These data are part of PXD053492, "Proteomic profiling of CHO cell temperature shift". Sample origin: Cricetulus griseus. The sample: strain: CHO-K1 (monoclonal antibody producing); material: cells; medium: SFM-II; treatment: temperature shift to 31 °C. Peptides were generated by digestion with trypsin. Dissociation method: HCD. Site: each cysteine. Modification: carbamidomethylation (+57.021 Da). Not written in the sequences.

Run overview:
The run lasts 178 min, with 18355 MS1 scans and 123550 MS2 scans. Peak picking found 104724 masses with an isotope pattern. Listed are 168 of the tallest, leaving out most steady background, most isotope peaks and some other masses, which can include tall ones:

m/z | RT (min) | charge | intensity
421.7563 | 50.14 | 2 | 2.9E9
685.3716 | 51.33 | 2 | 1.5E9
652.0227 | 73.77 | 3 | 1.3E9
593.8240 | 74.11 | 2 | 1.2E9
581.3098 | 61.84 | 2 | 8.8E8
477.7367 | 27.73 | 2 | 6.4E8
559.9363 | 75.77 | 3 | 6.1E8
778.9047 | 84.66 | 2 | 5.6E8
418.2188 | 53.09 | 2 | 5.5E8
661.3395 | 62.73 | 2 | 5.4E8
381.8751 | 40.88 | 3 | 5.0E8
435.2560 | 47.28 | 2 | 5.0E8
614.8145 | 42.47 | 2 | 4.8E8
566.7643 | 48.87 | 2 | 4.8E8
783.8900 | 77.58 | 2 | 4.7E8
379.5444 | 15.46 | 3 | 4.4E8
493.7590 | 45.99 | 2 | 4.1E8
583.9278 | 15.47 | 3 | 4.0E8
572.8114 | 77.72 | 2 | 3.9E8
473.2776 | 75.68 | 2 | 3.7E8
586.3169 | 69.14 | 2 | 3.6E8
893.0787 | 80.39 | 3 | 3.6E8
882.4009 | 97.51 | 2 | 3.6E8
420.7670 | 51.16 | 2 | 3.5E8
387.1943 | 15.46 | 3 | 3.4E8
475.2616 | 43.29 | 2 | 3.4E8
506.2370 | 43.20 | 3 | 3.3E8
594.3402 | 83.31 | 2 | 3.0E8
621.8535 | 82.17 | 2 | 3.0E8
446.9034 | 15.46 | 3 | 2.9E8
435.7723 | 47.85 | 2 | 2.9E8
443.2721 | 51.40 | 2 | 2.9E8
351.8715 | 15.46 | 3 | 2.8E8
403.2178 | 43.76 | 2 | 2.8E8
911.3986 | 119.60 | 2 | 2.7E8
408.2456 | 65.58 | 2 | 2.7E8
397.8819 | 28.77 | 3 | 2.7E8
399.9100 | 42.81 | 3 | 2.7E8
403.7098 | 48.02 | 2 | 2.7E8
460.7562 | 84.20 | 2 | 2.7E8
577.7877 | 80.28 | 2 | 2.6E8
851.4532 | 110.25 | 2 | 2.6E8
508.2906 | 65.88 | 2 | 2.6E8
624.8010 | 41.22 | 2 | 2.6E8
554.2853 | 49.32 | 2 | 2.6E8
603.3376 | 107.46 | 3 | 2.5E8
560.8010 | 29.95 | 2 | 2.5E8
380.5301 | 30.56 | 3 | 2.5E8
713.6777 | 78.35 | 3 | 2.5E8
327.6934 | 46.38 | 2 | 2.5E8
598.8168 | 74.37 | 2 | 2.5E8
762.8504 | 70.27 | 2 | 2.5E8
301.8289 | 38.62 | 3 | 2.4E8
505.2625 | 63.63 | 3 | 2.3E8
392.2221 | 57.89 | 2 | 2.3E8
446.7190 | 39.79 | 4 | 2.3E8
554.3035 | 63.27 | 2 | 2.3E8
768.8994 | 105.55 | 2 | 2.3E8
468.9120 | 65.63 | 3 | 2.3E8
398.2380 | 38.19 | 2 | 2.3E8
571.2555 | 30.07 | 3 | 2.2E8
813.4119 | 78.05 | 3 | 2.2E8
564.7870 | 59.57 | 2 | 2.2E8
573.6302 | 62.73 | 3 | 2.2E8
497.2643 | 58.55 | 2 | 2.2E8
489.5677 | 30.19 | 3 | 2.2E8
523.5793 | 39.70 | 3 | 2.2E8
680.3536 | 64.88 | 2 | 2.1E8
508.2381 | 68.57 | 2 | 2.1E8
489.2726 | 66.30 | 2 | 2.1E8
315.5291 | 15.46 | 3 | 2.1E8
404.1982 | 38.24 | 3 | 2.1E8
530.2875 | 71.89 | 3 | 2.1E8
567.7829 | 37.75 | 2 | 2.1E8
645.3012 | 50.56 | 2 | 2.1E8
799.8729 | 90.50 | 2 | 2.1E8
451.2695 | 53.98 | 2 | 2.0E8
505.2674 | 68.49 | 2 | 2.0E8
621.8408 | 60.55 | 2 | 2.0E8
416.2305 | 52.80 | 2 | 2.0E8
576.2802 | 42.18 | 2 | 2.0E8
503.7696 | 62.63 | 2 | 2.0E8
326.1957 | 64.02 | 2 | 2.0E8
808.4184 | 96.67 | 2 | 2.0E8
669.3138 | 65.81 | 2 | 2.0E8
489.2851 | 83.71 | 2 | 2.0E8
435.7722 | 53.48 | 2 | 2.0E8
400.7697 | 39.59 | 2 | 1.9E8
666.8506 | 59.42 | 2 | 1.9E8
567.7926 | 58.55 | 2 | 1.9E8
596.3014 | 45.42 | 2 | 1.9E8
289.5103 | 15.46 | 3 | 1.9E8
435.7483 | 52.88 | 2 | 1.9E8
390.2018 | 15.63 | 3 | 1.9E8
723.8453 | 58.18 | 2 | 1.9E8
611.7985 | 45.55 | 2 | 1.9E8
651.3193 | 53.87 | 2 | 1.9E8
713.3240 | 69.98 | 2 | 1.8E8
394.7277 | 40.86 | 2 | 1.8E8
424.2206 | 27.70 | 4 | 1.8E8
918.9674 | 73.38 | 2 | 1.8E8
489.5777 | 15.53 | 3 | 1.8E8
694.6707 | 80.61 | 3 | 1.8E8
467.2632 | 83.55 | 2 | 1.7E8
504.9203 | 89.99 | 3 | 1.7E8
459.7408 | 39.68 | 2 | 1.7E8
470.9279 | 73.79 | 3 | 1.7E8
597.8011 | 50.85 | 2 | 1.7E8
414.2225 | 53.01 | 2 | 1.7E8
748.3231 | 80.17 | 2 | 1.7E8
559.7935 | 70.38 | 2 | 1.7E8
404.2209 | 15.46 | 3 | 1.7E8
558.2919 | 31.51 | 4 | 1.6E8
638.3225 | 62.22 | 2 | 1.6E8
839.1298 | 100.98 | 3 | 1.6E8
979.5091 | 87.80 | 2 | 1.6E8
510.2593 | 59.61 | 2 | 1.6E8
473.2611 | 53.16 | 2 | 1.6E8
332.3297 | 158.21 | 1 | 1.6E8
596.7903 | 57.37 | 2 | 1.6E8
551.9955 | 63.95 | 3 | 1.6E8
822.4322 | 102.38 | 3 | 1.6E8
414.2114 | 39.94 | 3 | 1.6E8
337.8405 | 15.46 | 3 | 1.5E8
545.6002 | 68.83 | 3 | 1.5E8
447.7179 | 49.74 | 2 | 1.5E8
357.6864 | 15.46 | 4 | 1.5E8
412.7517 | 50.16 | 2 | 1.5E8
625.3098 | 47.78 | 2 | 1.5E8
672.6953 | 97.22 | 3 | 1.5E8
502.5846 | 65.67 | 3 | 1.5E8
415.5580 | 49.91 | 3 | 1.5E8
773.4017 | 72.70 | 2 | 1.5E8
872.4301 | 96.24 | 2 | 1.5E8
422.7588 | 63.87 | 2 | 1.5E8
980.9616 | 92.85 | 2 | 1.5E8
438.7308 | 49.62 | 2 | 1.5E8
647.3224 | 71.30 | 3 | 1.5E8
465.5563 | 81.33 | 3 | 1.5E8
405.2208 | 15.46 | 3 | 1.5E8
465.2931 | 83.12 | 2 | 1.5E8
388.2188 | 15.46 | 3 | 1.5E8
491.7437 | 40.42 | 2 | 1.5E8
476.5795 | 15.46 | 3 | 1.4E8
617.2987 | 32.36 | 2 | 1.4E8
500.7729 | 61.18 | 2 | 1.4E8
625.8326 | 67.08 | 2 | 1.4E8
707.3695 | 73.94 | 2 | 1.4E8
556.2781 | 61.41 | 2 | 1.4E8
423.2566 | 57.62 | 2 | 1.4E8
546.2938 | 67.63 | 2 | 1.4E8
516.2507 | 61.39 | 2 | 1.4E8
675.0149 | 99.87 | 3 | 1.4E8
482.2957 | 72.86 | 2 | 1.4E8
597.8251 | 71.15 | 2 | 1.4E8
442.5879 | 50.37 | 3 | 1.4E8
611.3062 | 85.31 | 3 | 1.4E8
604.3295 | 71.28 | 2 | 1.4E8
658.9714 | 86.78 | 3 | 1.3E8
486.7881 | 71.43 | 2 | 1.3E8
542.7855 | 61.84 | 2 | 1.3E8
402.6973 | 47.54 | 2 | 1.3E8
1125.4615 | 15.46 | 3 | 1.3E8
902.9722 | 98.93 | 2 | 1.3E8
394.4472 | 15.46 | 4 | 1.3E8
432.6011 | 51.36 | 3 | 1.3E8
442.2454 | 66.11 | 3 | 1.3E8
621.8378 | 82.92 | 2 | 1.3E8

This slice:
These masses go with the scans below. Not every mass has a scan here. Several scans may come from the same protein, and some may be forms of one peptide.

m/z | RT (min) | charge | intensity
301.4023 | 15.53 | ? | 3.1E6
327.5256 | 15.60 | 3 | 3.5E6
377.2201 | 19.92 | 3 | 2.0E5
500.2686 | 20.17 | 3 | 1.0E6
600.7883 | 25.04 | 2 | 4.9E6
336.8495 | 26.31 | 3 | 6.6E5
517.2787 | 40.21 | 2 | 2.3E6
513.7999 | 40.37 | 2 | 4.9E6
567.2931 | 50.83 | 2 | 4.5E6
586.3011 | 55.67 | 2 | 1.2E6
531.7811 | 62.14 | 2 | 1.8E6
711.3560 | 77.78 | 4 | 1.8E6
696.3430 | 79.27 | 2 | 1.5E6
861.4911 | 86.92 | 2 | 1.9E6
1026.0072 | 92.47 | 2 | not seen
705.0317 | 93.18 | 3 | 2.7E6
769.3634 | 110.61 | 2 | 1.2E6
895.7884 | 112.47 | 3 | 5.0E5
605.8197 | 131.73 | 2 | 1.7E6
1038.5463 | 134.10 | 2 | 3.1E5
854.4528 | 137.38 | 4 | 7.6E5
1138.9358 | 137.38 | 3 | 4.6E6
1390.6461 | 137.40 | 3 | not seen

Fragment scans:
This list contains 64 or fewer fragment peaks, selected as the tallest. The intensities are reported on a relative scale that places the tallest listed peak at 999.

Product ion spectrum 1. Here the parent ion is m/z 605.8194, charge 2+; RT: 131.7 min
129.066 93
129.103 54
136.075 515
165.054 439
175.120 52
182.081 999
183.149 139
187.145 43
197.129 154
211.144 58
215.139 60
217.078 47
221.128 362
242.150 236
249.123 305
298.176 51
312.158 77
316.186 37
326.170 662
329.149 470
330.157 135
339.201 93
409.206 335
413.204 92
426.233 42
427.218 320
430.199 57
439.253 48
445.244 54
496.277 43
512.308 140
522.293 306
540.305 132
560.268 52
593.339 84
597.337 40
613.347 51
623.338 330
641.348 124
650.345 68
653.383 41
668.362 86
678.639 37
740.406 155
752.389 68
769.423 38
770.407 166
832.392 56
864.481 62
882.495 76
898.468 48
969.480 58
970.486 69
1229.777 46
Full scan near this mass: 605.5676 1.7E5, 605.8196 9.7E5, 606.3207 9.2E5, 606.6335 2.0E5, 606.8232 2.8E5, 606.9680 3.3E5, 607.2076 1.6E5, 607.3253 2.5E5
Interpreted peaks: 129.066: b2, 136.075: Y immonium, 182.081: y1, 242.150: b3, 298.176: internal TIT-H2O, 316.186: internal TIT, 326.170: internal PLD, 329.149: y2, 339.201: b4, 427.218: internal PLDT, 430.199: y3, 439.253: internal LPLD, 540.305: internal PLDTI, 641.348: internal PLDTIT, 650.345: b7-H2O, 668.362: b7, 864.481: b9-H2O, 882.495: b9, 969.480: y8, 970.486: y8 M+1
Sequence: GALPLDTITFY 99%
From: Endoplasmic reticulum resident protein 29 (Erp29, G3H284)

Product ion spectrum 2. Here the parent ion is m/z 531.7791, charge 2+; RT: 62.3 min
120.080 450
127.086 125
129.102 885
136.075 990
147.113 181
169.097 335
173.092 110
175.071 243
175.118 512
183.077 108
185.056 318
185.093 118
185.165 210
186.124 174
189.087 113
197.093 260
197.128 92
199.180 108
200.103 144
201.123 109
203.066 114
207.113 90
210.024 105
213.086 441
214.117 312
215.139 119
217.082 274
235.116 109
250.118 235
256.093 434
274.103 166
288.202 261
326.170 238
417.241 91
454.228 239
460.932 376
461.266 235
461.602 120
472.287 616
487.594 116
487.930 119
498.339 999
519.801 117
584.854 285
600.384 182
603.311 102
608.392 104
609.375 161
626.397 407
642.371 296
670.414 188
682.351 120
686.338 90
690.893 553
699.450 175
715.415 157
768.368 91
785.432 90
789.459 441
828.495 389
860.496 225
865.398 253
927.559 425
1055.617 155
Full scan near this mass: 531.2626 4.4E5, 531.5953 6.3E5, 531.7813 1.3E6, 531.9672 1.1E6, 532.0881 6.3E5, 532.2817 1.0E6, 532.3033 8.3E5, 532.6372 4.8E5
Interpreted peaks: 136.075: Y immonium, 175.071: a2, 175.118: y1, 185.056: b2-H2O, 203.066: b2, 256.093: b3-H2O, 274.103: b3, 288.202: y2, 498.339: y4, 609.375: y5-NH3, 626.397: y5, 789.459: y6, 860.496: y7
Sequence: DSAYQPILR 99%
From: DNA (cytosine-5)-methyltransferase (Dnmt1, A0A9J7FUZ5)
Likely interfering peptide: VNPDLQVEVKPSIR/3 at m/z 531.97, with 214.117: b2, 472.287: y4, 600.384: y5, 699.450: y6, 828.495: y7, 927.559: y8, 1055.617: y9

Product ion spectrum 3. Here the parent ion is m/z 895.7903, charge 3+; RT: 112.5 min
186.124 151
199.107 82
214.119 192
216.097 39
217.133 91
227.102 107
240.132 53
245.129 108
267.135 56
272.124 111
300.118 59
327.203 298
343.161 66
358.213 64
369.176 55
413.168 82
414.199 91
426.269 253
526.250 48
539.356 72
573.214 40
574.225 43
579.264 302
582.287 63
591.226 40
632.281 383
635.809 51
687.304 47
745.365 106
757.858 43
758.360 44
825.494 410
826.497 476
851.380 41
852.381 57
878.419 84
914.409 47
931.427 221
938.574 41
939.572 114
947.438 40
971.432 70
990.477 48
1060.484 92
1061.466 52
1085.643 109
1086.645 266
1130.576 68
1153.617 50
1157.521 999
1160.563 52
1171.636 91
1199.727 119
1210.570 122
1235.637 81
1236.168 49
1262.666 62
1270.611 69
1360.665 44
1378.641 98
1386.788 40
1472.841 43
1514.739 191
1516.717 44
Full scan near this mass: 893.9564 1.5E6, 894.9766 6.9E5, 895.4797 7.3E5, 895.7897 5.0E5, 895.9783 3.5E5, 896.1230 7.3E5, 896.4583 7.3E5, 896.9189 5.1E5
Interpreted peaks: 186.124: a2, 199.107: internal TP, 214.119: b2, 216.097: internal SQ, 217.133: internal PF-CO, 227.102: internal PE, 245.129: internal PF, 327.203: b3, 358.213: internal PFL, 413.168: internal PEGE, 414.199: internal SQTP, 426.269: b4, 526.250: internal PEGEL, 539.356: b5, 579.264: y10++, 632.281: y5, 635.809: y11++, 745.365: y6, 757.858: y13++, 758.360: y13++ M+1, 914.409: y8-NH3, 931.427: y8, 1060.484: y9, 1153.617: b12-H2O, 1157.521: y10, 1171.636: b12, 1270.611: y11, 1514.739: y13
Sequence: NVLVIGTTGSQTPFLPEGELPECAR 90%
From: DNA-damage inducible protein 2 (LOC100753562, A0A8C2QPC3)

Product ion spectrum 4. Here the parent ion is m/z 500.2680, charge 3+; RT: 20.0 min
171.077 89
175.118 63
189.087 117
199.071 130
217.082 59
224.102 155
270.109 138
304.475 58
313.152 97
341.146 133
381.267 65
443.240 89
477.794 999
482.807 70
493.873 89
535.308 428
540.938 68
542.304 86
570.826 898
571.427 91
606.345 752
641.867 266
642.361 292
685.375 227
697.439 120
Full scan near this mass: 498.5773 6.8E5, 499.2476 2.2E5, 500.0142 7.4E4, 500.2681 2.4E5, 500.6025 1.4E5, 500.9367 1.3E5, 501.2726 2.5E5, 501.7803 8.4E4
Interpreted peaks: 189.087: a2, 199.071: b2-H2O, 217.082: b2, 270.109: b3-H2O, 341.146: b4-H2O, 477.794: y8++, 535.308: y9++, 570.826: y10++, 606.345: y11++, 641.867: y12++, 685.375: y13++, 697.439: y6
Sequence: ESAAADTRPTVRPK 99%
From: NADH dehydrogenase [ubiquinone] iron-sulfur protein 3, mitochondrial (Ndufs3, G3GYL3)

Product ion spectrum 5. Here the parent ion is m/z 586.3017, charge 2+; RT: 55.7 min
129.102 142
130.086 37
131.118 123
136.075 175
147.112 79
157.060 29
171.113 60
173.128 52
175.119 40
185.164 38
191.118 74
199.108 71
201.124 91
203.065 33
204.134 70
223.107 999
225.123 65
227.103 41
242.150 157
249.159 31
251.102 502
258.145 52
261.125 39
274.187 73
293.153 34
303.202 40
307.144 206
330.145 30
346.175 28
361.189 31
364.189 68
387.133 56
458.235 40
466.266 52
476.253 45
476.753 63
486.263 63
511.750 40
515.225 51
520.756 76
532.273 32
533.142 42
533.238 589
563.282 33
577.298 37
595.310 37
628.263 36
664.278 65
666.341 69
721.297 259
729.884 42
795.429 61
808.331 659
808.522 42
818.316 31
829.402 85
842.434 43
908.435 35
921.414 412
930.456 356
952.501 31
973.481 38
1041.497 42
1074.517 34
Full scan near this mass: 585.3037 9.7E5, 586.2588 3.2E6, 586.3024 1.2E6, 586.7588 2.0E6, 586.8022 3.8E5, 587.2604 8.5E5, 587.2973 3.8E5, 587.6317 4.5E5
Interpreted peaks: 129.102: y1-H2O, 130.086: y1-NH3, 136.075: Y immonium, 147.112: y1, 204.134: y2, 225.123: b2-NH3, 242.150: b2, 303.202: y3, 466.266: y4, 520.756: y9-H2O++, 577.298: b5, 595.310: y5, 666.341: y6, 829.402: y7, 930.456: y8
Sequence: IQTYAEYVGK 99%
From: Poly(A)-specific ribonuclease PARN (Parn, A0A9J7GF52)
Likely interfering peptide: SYLSGMPECK/2 at m/z 586.26, with 251.102: b2, 307.144: y2, 364.189: b3, 533.238: y4, 664.278: y5, 721.297: y6, 808.331: y7, 921.414: y8

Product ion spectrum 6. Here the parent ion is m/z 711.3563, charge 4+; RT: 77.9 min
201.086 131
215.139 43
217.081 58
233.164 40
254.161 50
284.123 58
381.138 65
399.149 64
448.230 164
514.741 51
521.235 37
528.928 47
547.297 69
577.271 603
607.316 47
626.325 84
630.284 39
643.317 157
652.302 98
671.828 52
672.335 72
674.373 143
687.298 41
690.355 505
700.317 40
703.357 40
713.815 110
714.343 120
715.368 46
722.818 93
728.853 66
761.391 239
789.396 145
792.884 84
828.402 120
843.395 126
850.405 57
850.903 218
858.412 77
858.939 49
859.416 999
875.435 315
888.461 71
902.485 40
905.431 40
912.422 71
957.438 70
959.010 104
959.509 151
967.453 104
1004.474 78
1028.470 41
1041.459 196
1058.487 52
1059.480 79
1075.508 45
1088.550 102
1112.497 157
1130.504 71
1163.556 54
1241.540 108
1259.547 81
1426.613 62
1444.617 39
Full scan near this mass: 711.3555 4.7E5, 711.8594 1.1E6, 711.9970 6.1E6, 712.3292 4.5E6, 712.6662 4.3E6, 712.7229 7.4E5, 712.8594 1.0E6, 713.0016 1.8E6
Interpreted peaks: 448.230: b12+++, 528.928: b14+++, 607.316: b11++, 671.828: b12++, 672.335: b12++ M+1, 674.373: y6, 728.853: b13++, 789.396: y7, 792.884: b14++, 828.402: b15++, 850.405: y16-NH3++, 888.461: y8, 905.431: y25+++, 959.509: y9, 1088.550: y10
Sequence: KYTDLPHGTISENQAVEAVDPTSELK 90%
From: dCTP pyrophosphatase 1 (A0A8C2LFA8)

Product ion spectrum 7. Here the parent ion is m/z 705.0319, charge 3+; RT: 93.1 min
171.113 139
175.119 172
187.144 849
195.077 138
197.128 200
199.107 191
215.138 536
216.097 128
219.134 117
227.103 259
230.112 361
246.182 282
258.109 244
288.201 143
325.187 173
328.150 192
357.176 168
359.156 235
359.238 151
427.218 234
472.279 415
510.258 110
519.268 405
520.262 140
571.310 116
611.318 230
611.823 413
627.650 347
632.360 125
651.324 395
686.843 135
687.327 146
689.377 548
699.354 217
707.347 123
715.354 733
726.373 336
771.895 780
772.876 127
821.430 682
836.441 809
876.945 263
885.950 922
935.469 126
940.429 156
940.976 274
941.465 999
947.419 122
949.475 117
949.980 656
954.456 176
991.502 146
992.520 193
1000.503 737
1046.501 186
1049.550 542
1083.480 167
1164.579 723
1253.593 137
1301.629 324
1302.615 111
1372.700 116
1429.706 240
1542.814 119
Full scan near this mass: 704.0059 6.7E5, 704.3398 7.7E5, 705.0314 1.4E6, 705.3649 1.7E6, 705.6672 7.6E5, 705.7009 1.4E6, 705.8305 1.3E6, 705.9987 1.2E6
Interpreted peaks: 171.113: internal LG, 175.119: y1, 187.144: a2, 197.128: b2-H2O, 215.138: b2, 230.112: internal TQ, 258.109: internal QE, 288.201: y2, 325.187: b3-H2O, 357.176: internal QEV, 359.156: internal TQE, 359.238: y3, 519.268: y4, 571.310: b5, 632.360: y5, 651.324: y12++, 686.843: y13++, 689.377: y6, 699.354: precursor-NH3+++, 715.354: y14++, 771.895: y15++, 821.430: y16++, 836.441: y7, 876.945: y17-H2O++, 885.950: y17++, 940.976: y18-H2O++, 941.465: y18-NH3++, 949.980: y18++, 991.502: y19-H2O++, 992.520: y9, 1000.503: y19++, 1049.550: y10, 1164.579: y11, 1301.629: y12, 1372.700: y13, 1429.706: y14
Sequence: ITQEVLGAHDGGVFGLCALR 99%
From: Echinoderm microtubule-associated protein-like 2 isoform X2 (Eml2, A0A9J7K9H7)

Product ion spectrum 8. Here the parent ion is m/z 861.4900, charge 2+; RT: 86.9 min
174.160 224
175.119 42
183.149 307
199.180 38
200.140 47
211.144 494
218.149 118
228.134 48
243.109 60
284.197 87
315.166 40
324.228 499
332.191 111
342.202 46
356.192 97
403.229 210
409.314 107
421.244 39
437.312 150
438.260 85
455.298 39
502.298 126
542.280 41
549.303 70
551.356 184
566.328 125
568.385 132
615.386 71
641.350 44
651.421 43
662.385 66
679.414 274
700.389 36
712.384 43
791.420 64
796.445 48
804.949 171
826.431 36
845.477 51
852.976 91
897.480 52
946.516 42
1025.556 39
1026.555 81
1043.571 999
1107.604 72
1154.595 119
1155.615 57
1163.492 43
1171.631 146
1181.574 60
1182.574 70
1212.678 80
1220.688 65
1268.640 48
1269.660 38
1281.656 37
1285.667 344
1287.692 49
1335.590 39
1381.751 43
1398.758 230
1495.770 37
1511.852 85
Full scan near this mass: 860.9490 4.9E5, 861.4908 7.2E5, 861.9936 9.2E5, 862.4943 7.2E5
Interpreted peaks: 183.149: a2, 200.140: y2-H2O, 211.144: b2, 218.149: y2, 228.134: internal LN, 243.109: internal NQ, 284.197: internal IVA, 315.166: y3-NH3, 324.228: b3, 332.191: y3, 342.202: internal EIV, 356.192: internal LNQ, 403.229: y4, 409.314: a4, 437.312: b4, 502.298: y5, 542.280: internal PTTEI, 551.356: b5, 566.328: internal PILNQ, 615.386: y6, 641.350: internal PTTEIV, 651.421: a6, 662.385: b6-NH3, 679.414: b6, 796.445: y15-NH3++, 804.949: y15++, 845.477: y8, 852.976: precursor-NH3++, 946.516: y9, 1025.556: y10-H2O, 1026.555: y10-NH3, 1043.571: y10, 1107.604: b10, 1154.595: y11-NH3, 1171.631: y11, 1220.688: b11, 1268.640: y12-NH3, 1285.667: y12, 1398.758: y13, 1511.852: y14
Sequence: LPILNQPTTEIVANAK 99%
From: Perilipin (Plin2, G3IKA3)

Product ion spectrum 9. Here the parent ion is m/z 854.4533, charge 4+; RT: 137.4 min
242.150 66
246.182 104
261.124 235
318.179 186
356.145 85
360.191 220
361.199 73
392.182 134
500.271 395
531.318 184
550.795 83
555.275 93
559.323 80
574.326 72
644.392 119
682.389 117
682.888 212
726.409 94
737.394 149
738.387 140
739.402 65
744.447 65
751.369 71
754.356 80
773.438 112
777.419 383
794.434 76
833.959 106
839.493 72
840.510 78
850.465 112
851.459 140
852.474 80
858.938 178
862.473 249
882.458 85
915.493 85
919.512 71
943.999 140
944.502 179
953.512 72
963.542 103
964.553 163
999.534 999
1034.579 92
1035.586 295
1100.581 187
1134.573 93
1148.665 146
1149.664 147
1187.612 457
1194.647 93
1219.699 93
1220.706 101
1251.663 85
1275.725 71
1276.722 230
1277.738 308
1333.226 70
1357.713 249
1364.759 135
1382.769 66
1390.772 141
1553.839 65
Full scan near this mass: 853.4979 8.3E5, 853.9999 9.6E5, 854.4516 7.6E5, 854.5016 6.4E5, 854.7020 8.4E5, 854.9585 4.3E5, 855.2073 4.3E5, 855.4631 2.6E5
Interpreted peaks: 246.182: y2, 356.145: internal PEE, 360.191: internal PYV, 392.182: b3, 500.271: y9++, 531.318: y5, 550.795: y10++, 555.275: internal PTLNE, 644.392: y6, 751.369: b6, 773.438: y7, 851.459: b14++, 999.534: y9, 1100.581: y10, 1187.612: y11, 1357.713: y13
Sequence: DIYPYVIQELRPTLNELGISTPEELGLDKV 90%
From: Cytochrome c oxidase subunit 5A, mitochondrial (LOC100765757, A0A3L7HNP1)

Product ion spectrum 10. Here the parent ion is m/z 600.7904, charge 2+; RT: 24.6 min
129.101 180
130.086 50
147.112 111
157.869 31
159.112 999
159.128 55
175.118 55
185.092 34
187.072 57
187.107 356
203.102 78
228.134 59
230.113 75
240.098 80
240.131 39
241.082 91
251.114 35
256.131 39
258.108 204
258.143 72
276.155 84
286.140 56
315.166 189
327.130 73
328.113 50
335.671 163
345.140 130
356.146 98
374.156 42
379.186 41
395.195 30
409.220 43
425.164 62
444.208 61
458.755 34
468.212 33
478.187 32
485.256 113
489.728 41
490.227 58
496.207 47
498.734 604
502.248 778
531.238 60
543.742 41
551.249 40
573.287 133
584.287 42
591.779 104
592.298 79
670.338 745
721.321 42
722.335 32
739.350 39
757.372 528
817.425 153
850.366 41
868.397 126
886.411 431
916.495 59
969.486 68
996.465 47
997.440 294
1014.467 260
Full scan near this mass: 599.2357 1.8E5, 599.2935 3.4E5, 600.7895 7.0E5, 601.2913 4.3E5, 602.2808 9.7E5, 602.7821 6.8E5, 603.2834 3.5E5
Interpreted peaks: 129.101: y1-H2O, 130.086: y1-NH3, 147.112: y1, 159.112: a2, 185.092: internal SP, 187.107: b2, 228.134: internal VQ, 230.113: internal QE-CO, 240.098: internal QE-H2O, 258.108: internal QE, 258.143: y2-H2O, 276.155: y2, 315.166: b3, 327.130: internal QES-H2O, 335.671: y6++, 345.140: internal QES, 356.146: internal PEE, 379.186: y7++, 444.208: b4, 498.734: y9-H2O++, 502.248: y4, 531.238: b5, 573.287: y5, 591.779: precursor-H2O++, 670.338: y6, 739.350: y7-H2O, 757.372: y7, 868.397: y8-H2O, 886.411: y8, 996.465: y9-H2O, 997.440: y9-NH3, 1014.467: y9
Sequence: SVQESPAPEEK 99%
From: Zinc phosphodiesterase ELAC protein 2 (Elac2, A0A9J7GFK2)

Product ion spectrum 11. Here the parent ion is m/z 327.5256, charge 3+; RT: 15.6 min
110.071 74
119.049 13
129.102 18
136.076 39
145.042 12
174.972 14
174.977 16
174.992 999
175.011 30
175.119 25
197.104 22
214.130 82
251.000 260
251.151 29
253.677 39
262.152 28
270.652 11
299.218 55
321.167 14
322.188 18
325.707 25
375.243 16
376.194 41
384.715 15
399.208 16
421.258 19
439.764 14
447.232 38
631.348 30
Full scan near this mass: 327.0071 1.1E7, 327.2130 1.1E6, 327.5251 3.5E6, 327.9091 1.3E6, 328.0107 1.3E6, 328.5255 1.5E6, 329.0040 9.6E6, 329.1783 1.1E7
Interpreted peaks: 110.071: H immonium, 175.119: y1, 262.152: y2, 376.194: y3, 384.715: y7++, 421.258: b4, 447.232: y4, 631.348: y6
Sequence: VIHAIANSR 90%
From: Poly(A)-specific ribonuclease PARN (Parn, A0A9J7GF52)

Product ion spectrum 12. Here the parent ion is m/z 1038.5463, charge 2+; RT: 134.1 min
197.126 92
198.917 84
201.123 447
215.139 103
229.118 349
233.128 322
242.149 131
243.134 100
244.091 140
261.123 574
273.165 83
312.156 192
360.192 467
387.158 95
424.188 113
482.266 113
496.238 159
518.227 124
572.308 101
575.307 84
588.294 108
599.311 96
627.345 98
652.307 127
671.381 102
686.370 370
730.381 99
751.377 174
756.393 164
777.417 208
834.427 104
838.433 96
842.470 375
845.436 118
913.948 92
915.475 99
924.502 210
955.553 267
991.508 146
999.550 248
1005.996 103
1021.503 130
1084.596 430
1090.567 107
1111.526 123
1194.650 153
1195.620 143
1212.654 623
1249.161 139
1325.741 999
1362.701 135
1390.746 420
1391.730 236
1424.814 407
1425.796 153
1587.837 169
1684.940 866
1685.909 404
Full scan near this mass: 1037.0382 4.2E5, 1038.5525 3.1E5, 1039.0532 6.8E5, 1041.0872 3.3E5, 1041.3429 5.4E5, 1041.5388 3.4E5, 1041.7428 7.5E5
Interpreted peaks: 201.123: a2, 215.139: internal TL, 229.118: b2, 233.128: internal YP-CO, 242.149: internal IQ, 243.134: y2-H2O, 244.091: internal NE, 261.123: internal YP, 360.192: internal PYV, 424.188: internal YPY, 652.307: b5, 686.370: y6, 730.381: internal PYVIQE, 751.377: b6, 842.470: y7, 924.502: y15++, 955.553: y8, 1084.596: y9, 1194.650: y10-H2O, 1195.620: y10-NH3, 1212.654: y10, 1325.741: y11, 1390.746: b11, 1424.814: y12, 1684.940: y14
Sequence: DIYPYVIQELRPTLNEL 99%
From: Cytochrome c oxidase subunit 5A, mitochondrial (LOC100765757, A0A3L7HNP1)

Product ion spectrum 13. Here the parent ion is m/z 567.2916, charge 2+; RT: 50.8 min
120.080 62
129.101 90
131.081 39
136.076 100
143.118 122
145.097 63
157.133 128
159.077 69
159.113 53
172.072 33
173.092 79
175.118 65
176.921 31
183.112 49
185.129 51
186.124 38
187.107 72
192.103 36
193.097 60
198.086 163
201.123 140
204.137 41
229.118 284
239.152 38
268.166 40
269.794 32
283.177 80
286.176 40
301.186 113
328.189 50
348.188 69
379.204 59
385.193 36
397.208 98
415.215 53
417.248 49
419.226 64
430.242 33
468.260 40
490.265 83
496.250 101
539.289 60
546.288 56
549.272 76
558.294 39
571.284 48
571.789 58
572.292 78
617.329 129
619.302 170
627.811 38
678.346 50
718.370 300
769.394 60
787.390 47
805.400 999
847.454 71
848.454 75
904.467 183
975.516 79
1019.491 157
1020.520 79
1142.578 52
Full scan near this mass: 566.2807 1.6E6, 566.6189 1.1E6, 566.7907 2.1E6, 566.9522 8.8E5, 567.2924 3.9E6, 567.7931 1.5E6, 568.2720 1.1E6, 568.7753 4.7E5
Interpreted peaks: 131.081: a2, 159.077: b2, 175.118: y1, 198.086: b3-H2O, 417.248: y3, 546.288: y4, 558.294: precursor-H2O++, 617.329: y5, 718.370: y6, 787.390: y7-H2O, 805.400: y7, 975.516: y9
Sequence: GTGISTAELER 99%
From: DNA (cytosine-5)-methyltransferase (Dnmt1, A0A9J7FUZ5)
Likely interfering peptide: IDVSVEAASGGK/2 at m/z 566.79, with 229.118: b2, 328.189: b3, 348.188: y4, 419.226: y5, 490.265: y6, 619.302: y7

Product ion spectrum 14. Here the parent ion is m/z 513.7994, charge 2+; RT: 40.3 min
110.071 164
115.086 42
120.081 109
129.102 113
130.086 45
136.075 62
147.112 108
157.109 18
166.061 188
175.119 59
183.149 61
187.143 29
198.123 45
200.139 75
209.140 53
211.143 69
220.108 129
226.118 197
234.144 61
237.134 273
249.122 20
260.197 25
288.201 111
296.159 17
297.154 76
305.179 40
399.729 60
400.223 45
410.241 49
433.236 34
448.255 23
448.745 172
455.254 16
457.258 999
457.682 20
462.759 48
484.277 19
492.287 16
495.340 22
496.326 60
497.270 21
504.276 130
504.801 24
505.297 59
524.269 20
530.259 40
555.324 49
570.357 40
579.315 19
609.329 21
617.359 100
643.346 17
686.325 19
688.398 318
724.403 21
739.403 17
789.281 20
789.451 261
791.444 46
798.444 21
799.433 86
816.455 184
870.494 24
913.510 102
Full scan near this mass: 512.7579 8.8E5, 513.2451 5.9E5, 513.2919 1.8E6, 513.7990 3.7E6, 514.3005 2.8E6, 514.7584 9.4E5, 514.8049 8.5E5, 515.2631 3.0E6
Interpreted peaks: 129.102: y1-H2O, 130.086: y1-NH3, 147.112: y1, 183.149: a2, 198.123: internal PQ-CO, 211.143: b2, 226.118: internal PQ, 234.144: y2, 297.154: internal PQA, 305.179: y3, 399.729: y8-H2O++, 400.223: y8-NH3++, 410.241: b4, 433.236: y4, 448.255: y9-H2O++, 448.745: y9-NH3++, 457.258: y9++, 504.276: y5, 617.359: y6, 688.398: y7, 798.444: y8-H2O, 799.433: y8-NH3, 816.455: y8, 913.510: y9
Sequence: IPQAIAQASK 99%
From: NADH dehydrogenase [ubiquinone] 1 alpha subcomplex subunit 9, mitochondrial (Ndufa9, G3GUK6)

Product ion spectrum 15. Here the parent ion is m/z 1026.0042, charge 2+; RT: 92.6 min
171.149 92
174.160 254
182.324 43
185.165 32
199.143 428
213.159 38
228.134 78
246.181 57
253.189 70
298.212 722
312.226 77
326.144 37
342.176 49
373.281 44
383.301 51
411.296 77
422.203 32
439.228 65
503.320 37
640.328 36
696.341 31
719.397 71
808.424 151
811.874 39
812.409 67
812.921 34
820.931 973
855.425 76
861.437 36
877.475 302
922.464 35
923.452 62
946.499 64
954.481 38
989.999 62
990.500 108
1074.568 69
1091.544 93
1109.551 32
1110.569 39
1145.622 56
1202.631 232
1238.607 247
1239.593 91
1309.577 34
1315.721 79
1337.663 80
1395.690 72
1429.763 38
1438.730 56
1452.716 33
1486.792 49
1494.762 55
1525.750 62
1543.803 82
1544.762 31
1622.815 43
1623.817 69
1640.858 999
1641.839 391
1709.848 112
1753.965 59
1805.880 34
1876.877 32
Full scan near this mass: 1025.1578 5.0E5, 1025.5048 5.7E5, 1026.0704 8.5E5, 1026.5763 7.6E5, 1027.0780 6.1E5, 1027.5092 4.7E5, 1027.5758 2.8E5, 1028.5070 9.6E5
Interpreted peaks: 228.134: b2, 342.176: b3, 373.281: y3, 422.203: b4-NH3, 439.228: b4, 696.341: b7-H2O, 855.425: y15++, 861.437: y7, 990.500: y8, 1091.544: y9, 1238.607: y10, 1337.663: y11, 1438.730: y12, 1525.750: y13, 1709.848: y15, 1805.880: y16-H2O
Sequence: LNNPSSTVFTEDCNVLLK 99%
From: DNA (cytosine-5)-methyltransferase (Dnmt1, A0A9J7FUZ5)

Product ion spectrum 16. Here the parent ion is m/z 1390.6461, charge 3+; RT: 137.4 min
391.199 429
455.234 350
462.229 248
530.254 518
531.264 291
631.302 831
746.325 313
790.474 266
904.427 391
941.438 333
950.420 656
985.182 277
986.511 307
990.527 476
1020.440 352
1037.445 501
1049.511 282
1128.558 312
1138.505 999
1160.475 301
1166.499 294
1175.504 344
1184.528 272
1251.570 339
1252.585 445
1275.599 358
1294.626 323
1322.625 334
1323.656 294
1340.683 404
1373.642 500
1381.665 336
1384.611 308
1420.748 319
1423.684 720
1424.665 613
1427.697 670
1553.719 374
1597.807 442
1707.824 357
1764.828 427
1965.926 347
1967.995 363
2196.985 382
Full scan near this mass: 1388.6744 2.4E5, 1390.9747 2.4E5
Interpreted peaks: 391.199: b3, 462.229: b4, 530.254: y4, 631.302: y5, 746.325: y6, 904.427: b8, 950.420: y8, 1020.440: y9-NH3, 1037.445: y9, 1138.505: y10, 1251.570: y11, 1322.625: y12, 1423.684: y13, 1965.926: y19
Sequence: VYQAIEEADFFAIDGEFSGISDGPSVTALTSGFDTPEER via the M+2 peak 90%
From: Poly(A)-specific ribonuclease PARN (Parn, A0A9J7GF52)

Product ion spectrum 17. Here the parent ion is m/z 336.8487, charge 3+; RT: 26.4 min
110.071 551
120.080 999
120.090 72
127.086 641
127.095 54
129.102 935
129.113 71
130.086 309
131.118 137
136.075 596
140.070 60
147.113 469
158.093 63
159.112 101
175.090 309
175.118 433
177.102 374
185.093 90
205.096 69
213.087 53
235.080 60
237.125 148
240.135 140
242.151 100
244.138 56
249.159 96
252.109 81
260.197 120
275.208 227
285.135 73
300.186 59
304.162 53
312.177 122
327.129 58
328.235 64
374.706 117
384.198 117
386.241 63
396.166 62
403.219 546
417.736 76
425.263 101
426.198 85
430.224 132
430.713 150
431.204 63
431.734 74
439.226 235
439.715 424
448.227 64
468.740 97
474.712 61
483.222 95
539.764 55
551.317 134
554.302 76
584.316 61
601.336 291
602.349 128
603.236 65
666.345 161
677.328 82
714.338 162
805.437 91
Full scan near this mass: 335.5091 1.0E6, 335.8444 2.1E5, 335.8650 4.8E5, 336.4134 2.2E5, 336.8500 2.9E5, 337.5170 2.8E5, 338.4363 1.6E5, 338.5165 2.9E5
Interpreted peaks: 120.080: F immonium, 129.102: y1-H2O, 130.086: y1-NH3, 147.113: y1, 242.151: b2, 275.208: y2, 384.198: y6++, 386.241: y3-H2O, 439.226: y7-H2O++, 439.715: y7-NH3++, 448.227: y7++, 551.317: y4, 666.345: y5
Sequence: IQTDFEKK 99%
From: Splicing factor 3A subunit 3 (Sf3a3, G3HE04)

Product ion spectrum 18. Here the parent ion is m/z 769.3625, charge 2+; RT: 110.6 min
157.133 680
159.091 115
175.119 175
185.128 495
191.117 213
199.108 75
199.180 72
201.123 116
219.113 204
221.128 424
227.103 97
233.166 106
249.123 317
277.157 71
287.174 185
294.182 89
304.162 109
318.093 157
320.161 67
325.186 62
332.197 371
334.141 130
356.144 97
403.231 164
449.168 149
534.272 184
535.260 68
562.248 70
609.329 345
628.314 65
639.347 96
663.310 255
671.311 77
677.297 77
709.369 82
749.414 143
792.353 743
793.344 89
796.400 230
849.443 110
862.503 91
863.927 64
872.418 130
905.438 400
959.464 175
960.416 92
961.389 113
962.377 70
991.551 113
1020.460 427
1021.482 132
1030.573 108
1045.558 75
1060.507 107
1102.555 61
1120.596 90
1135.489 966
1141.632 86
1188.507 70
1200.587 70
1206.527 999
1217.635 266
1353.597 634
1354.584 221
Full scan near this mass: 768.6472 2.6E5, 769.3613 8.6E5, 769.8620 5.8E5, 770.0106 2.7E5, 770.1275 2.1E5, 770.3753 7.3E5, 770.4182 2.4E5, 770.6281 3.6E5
Interpreted peaks: 157.133: a2, 175.119: y1, 185.128: b2, 191.117: internal FA-CO, 219.113: internal FA, 304.162: y2, 332.197: b3, 334.141: internal FAD, 403.231: b4, 449.168: internal FADD, 534.272: y4, 663.310: y5, 677.297: y11++, 792.353: y6, 905.438: y7, 1020.460: y8, 1135.489: b10, 1188.507: y10-H2O, 1206.527: y10, 1353.597: y11
Sequence: ALFADDIEEMVER 99%
From: Zinc phosphodiesterase ELAC protein 2 (Elac2, A0A9J7GFK2)
Likely interfering peptide: TFAPEEISAMVLTK/2 at m/z 768.90, with 249.123: b2, 320.161: b3, 862.503: y8, 991.551: y9, 1120.596: y10, 1217.635: y11

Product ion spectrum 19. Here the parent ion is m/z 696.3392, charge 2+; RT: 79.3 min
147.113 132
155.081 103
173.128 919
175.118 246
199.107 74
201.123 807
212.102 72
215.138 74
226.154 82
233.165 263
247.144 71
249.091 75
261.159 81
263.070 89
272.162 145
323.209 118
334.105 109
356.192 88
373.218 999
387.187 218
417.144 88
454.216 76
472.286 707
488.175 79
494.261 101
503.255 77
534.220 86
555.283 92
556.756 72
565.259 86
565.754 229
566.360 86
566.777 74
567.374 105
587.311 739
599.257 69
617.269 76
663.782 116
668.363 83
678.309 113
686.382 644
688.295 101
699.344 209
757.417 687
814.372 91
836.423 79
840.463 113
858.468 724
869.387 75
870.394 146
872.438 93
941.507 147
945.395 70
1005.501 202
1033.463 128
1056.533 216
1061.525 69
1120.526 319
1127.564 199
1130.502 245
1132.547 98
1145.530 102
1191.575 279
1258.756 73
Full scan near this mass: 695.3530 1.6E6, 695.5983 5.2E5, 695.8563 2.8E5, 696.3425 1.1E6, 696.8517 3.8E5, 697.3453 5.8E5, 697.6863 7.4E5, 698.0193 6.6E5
Interpreted peaks: 173.128: a2, 175.118: y1, 199.107: internal PT, 201.123: b2, 249.091: internal M[+15.9949]T, 263.070: internal DM[+15.9949], 272.162: b3, 334.105: internal ADM[+15.9949], 356.192: y3-NH3, 373.218: y3, 387.187: b4, 472.286: y4, 503.255: y9++, 534.220: b5, 587.311: y5, 668.363: y6-H2O, 686.382: y6, 688.295: b7-H2O, 757.417: y7, 840.463: y8-H2O, 858.468: y8, 941.507: y9-CH4SO, 1005.501: y9, 1056.533: y10-CH4SO, 1120.526: y10, 1127.564: y11-CH4SO, 1191.575: y11
Sequence: SLADM[+15.9949]TAVDVPTR 99%
From: NADH dehydrogenase [ubiquinone] iron-sulfur protein 3, mitochondrial (Ndufs3, G3GYL3)

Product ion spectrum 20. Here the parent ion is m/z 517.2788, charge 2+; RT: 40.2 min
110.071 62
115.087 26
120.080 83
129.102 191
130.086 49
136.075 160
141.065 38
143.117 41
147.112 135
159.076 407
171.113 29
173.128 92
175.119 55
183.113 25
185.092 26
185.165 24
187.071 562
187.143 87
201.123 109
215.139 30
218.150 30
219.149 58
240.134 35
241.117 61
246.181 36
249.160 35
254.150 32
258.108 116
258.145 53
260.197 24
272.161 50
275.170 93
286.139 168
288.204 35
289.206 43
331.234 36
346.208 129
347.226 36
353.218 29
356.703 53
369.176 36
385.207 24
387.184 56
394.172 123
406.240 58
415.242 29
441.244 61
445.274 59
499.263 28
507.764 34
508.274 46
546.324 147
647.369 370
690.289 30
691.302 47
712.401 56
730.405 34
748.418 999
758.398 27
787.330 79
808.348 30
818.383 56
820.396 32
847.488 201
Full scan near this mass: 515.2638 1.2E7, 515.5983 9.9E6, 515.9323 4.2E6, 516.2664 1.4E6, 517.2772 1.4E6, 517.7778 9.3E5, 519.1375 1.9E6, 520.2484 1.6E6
Interpreted peaks: 129.102: y1-H2O, 130.086: y1-NH3, 143.117: internal AV-CO, 147.112: y1, 159.076: a2, 171.113: internal AV, 187.071: b2, 201.123: y2-NH3, 218.150: y2, 254.150: internal AVT-H2O, 258.145: a3, 272.161: internal AVT, 275.170: y3, 286.139: b3, 346.208: y4, 369.176: b4-H2O, 387.184: b4, 415.242: y9-H2O++, 445.274: y5, 508.274: precursor-H2O++, 546.324: y6, 647.369: y7, 730.405: y8-H2O, 748.418: y8, 847.488: y9
Sequence: DAVTTTVAGAK 99%
From: Perilipin (Plin2, G3IKA3)

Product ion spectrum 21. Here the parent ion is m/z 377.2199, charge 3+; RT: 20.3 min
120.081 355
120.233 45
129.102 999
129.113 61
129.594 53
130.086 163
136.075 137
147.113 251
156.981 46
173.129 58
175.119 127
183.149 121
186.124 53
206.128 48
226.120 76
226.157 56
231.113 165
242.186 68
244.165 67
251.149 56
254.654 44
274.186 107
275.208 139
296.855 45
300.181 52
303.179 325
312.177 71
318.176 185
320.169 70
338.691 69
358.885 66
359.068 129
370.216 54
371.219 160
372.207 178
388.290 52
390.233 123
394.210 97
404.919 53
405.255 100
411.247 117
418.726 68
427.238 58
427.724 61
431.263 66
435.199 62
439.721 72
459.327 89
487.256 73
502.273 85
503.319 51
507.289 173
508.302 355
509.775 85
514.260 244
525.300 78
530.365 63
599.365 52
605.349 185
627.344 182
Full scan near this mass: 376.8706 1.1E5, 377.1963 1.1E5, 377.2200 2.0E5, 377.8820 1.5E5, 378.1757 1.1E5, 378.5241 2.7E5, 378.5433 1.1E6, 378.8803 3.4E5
Interpreted peaks: 129.113: R immonium, 175.119: y1, 206.128: y3++, 254.654: y4++, 274.186: y2, 303.179: y5++, 371.219: precursor-H2O+++, 394.210: b4-H2O, 411.247: y3, 507.289: b5-H2O, 508.302: y4, 525.300: b5, 605.349: y5
Sequence: EGKPLPPHVR 99%
From: Echinoderm microtubule-associated protein-like 2 isoform X2 (Eml2, A0A9J7K9H7)
Likely interfering peptide: VREELIDKK/3 at m/z 377.22, with 147.113: y1, 275.208: y2, 390.233: y3, 503.319: y4, 514.260: b4, 627.344: b5

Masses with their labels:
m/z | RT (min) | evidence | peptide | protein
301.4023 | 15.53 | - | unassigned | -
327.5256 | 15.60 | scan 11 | VIHAIANSR | Parn
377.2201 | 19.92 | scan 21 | EGKPLPPHVR | Eml2
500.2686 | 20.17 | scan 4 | ESAAADTRPTVRPK | Ndufs3
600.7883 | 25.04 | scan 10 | SVQESPAPEEK | Elac2
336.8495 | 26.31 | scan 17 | IQTDFEKK | Sf3a3
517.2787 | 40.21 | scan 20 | DAVTTTVAGAK | Plin2
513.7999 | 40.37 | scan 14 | IPQAIAQASK | Ndufa9
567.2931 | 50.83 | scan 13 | GTGISTAELER | Dnmt1
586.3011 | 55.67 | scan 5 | IQTYAEYVGK | Parn
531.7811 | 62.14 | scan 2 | DSAYQPILR | Dnmt1
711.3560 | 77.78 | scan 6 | KYTDLPHGTISENQAVEAVDPTSELK | dCTP pyrophosphatase 1 (A0A8C2LFA8)
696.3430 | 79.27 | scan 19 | SLADM[+15.9949]TAVDVPTR | Ndufs3
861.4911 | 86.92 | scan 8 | LPILNQPTTEIVANAK | Plin2
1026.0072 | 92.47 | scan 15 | LNNPSSTVFTEDCNVLLK | Dnmt1
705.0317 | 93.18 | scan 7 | ITQEVLGAHDGGVFGLCALR | Eml2
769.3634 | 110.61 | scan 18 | ALFADDIEEMVER | Elac2
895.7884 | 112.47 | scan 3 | NVLVIGTTGSQTPFLPEGELPECAR | DNA-damage inducible protein 2 (A0A8C2QPC3)
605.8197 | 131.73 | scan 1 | GALPLDTITFY | Erp29
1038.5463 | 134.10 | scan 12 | DIYPYVIQELRPTLNEL | Cytochrome c oxidase subunit 5A, mitochondrial (A0A3L7HNP1)
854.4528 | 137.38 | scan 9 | DIYPYVIQELRPTLNELGISTPEELGLDKV | Cytochrome c oxidase subunit 5A, mitochondrial (A0A3L7HNP1)
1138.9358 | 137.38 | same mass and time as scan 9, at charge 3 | DIYPYVIQELRPTLNELGISTPEELGLDKV | Cytochrome c oxidase subunit 5A, mitochondrial (A0A3L7HNP1)
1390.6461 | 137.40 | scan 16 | VYQAIEEADFFAIDGEFSGISDGPSVTALTSGFDTPEER via the M+2 peak | Parn

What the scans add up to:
- Scans 2, 13 and 15: 3 peptides of DNA (cytosine-5)-methyltransferase (Dnmt1, A0A9J7FUZ5). These scans cover residues 207-217, 1175-1192 and 1398-1406 of its 1613 residues.
- Scans 4 and 19: 2 peptides of NADH dehydrogenase [ubiquinone] iron-sulfur protein 3, mitochondrial (Ndufs3, G3GYL3). These scans cover residues 36-49 and 109-121 of its 263 residues.
- Scans 5, 11 and 16: 3 peptides of Poly(A)-specific ribonuclease PARN (Parn, A0A9J7GF52). These scans cover residues 15-53, 266-274 and 499-508 of its 656 residues.
- Scans 7 and 21: 2 peptides of Echinoderm microtubule-associated protein-like 2 isoform X2 (Eml2, A0A9J7K9H7). These scans cover residues 277-286 and 431-450 of its 795 residues.
- Scans 8 and 20: 2 peptides of Perilipin (Plin2, G3IKA3). These scans cover residues 94-109 and 117-127 of its 432 residues.
- Scans 9 and 12: 2 peptides of Cytochrome c oxidase subunit 5A, mitochondrial (LOC100765757, A0A3L7HNP1). These scans cover residues 117-146 of its 146 residues.
- Scans 10 and 18: 2 peptides of Zinc phosphodiesterase ELAC protein 2 (Elac2, A0A9J7GFK2). These scans cover residues 469-479 and 772-784 of its 854 residues.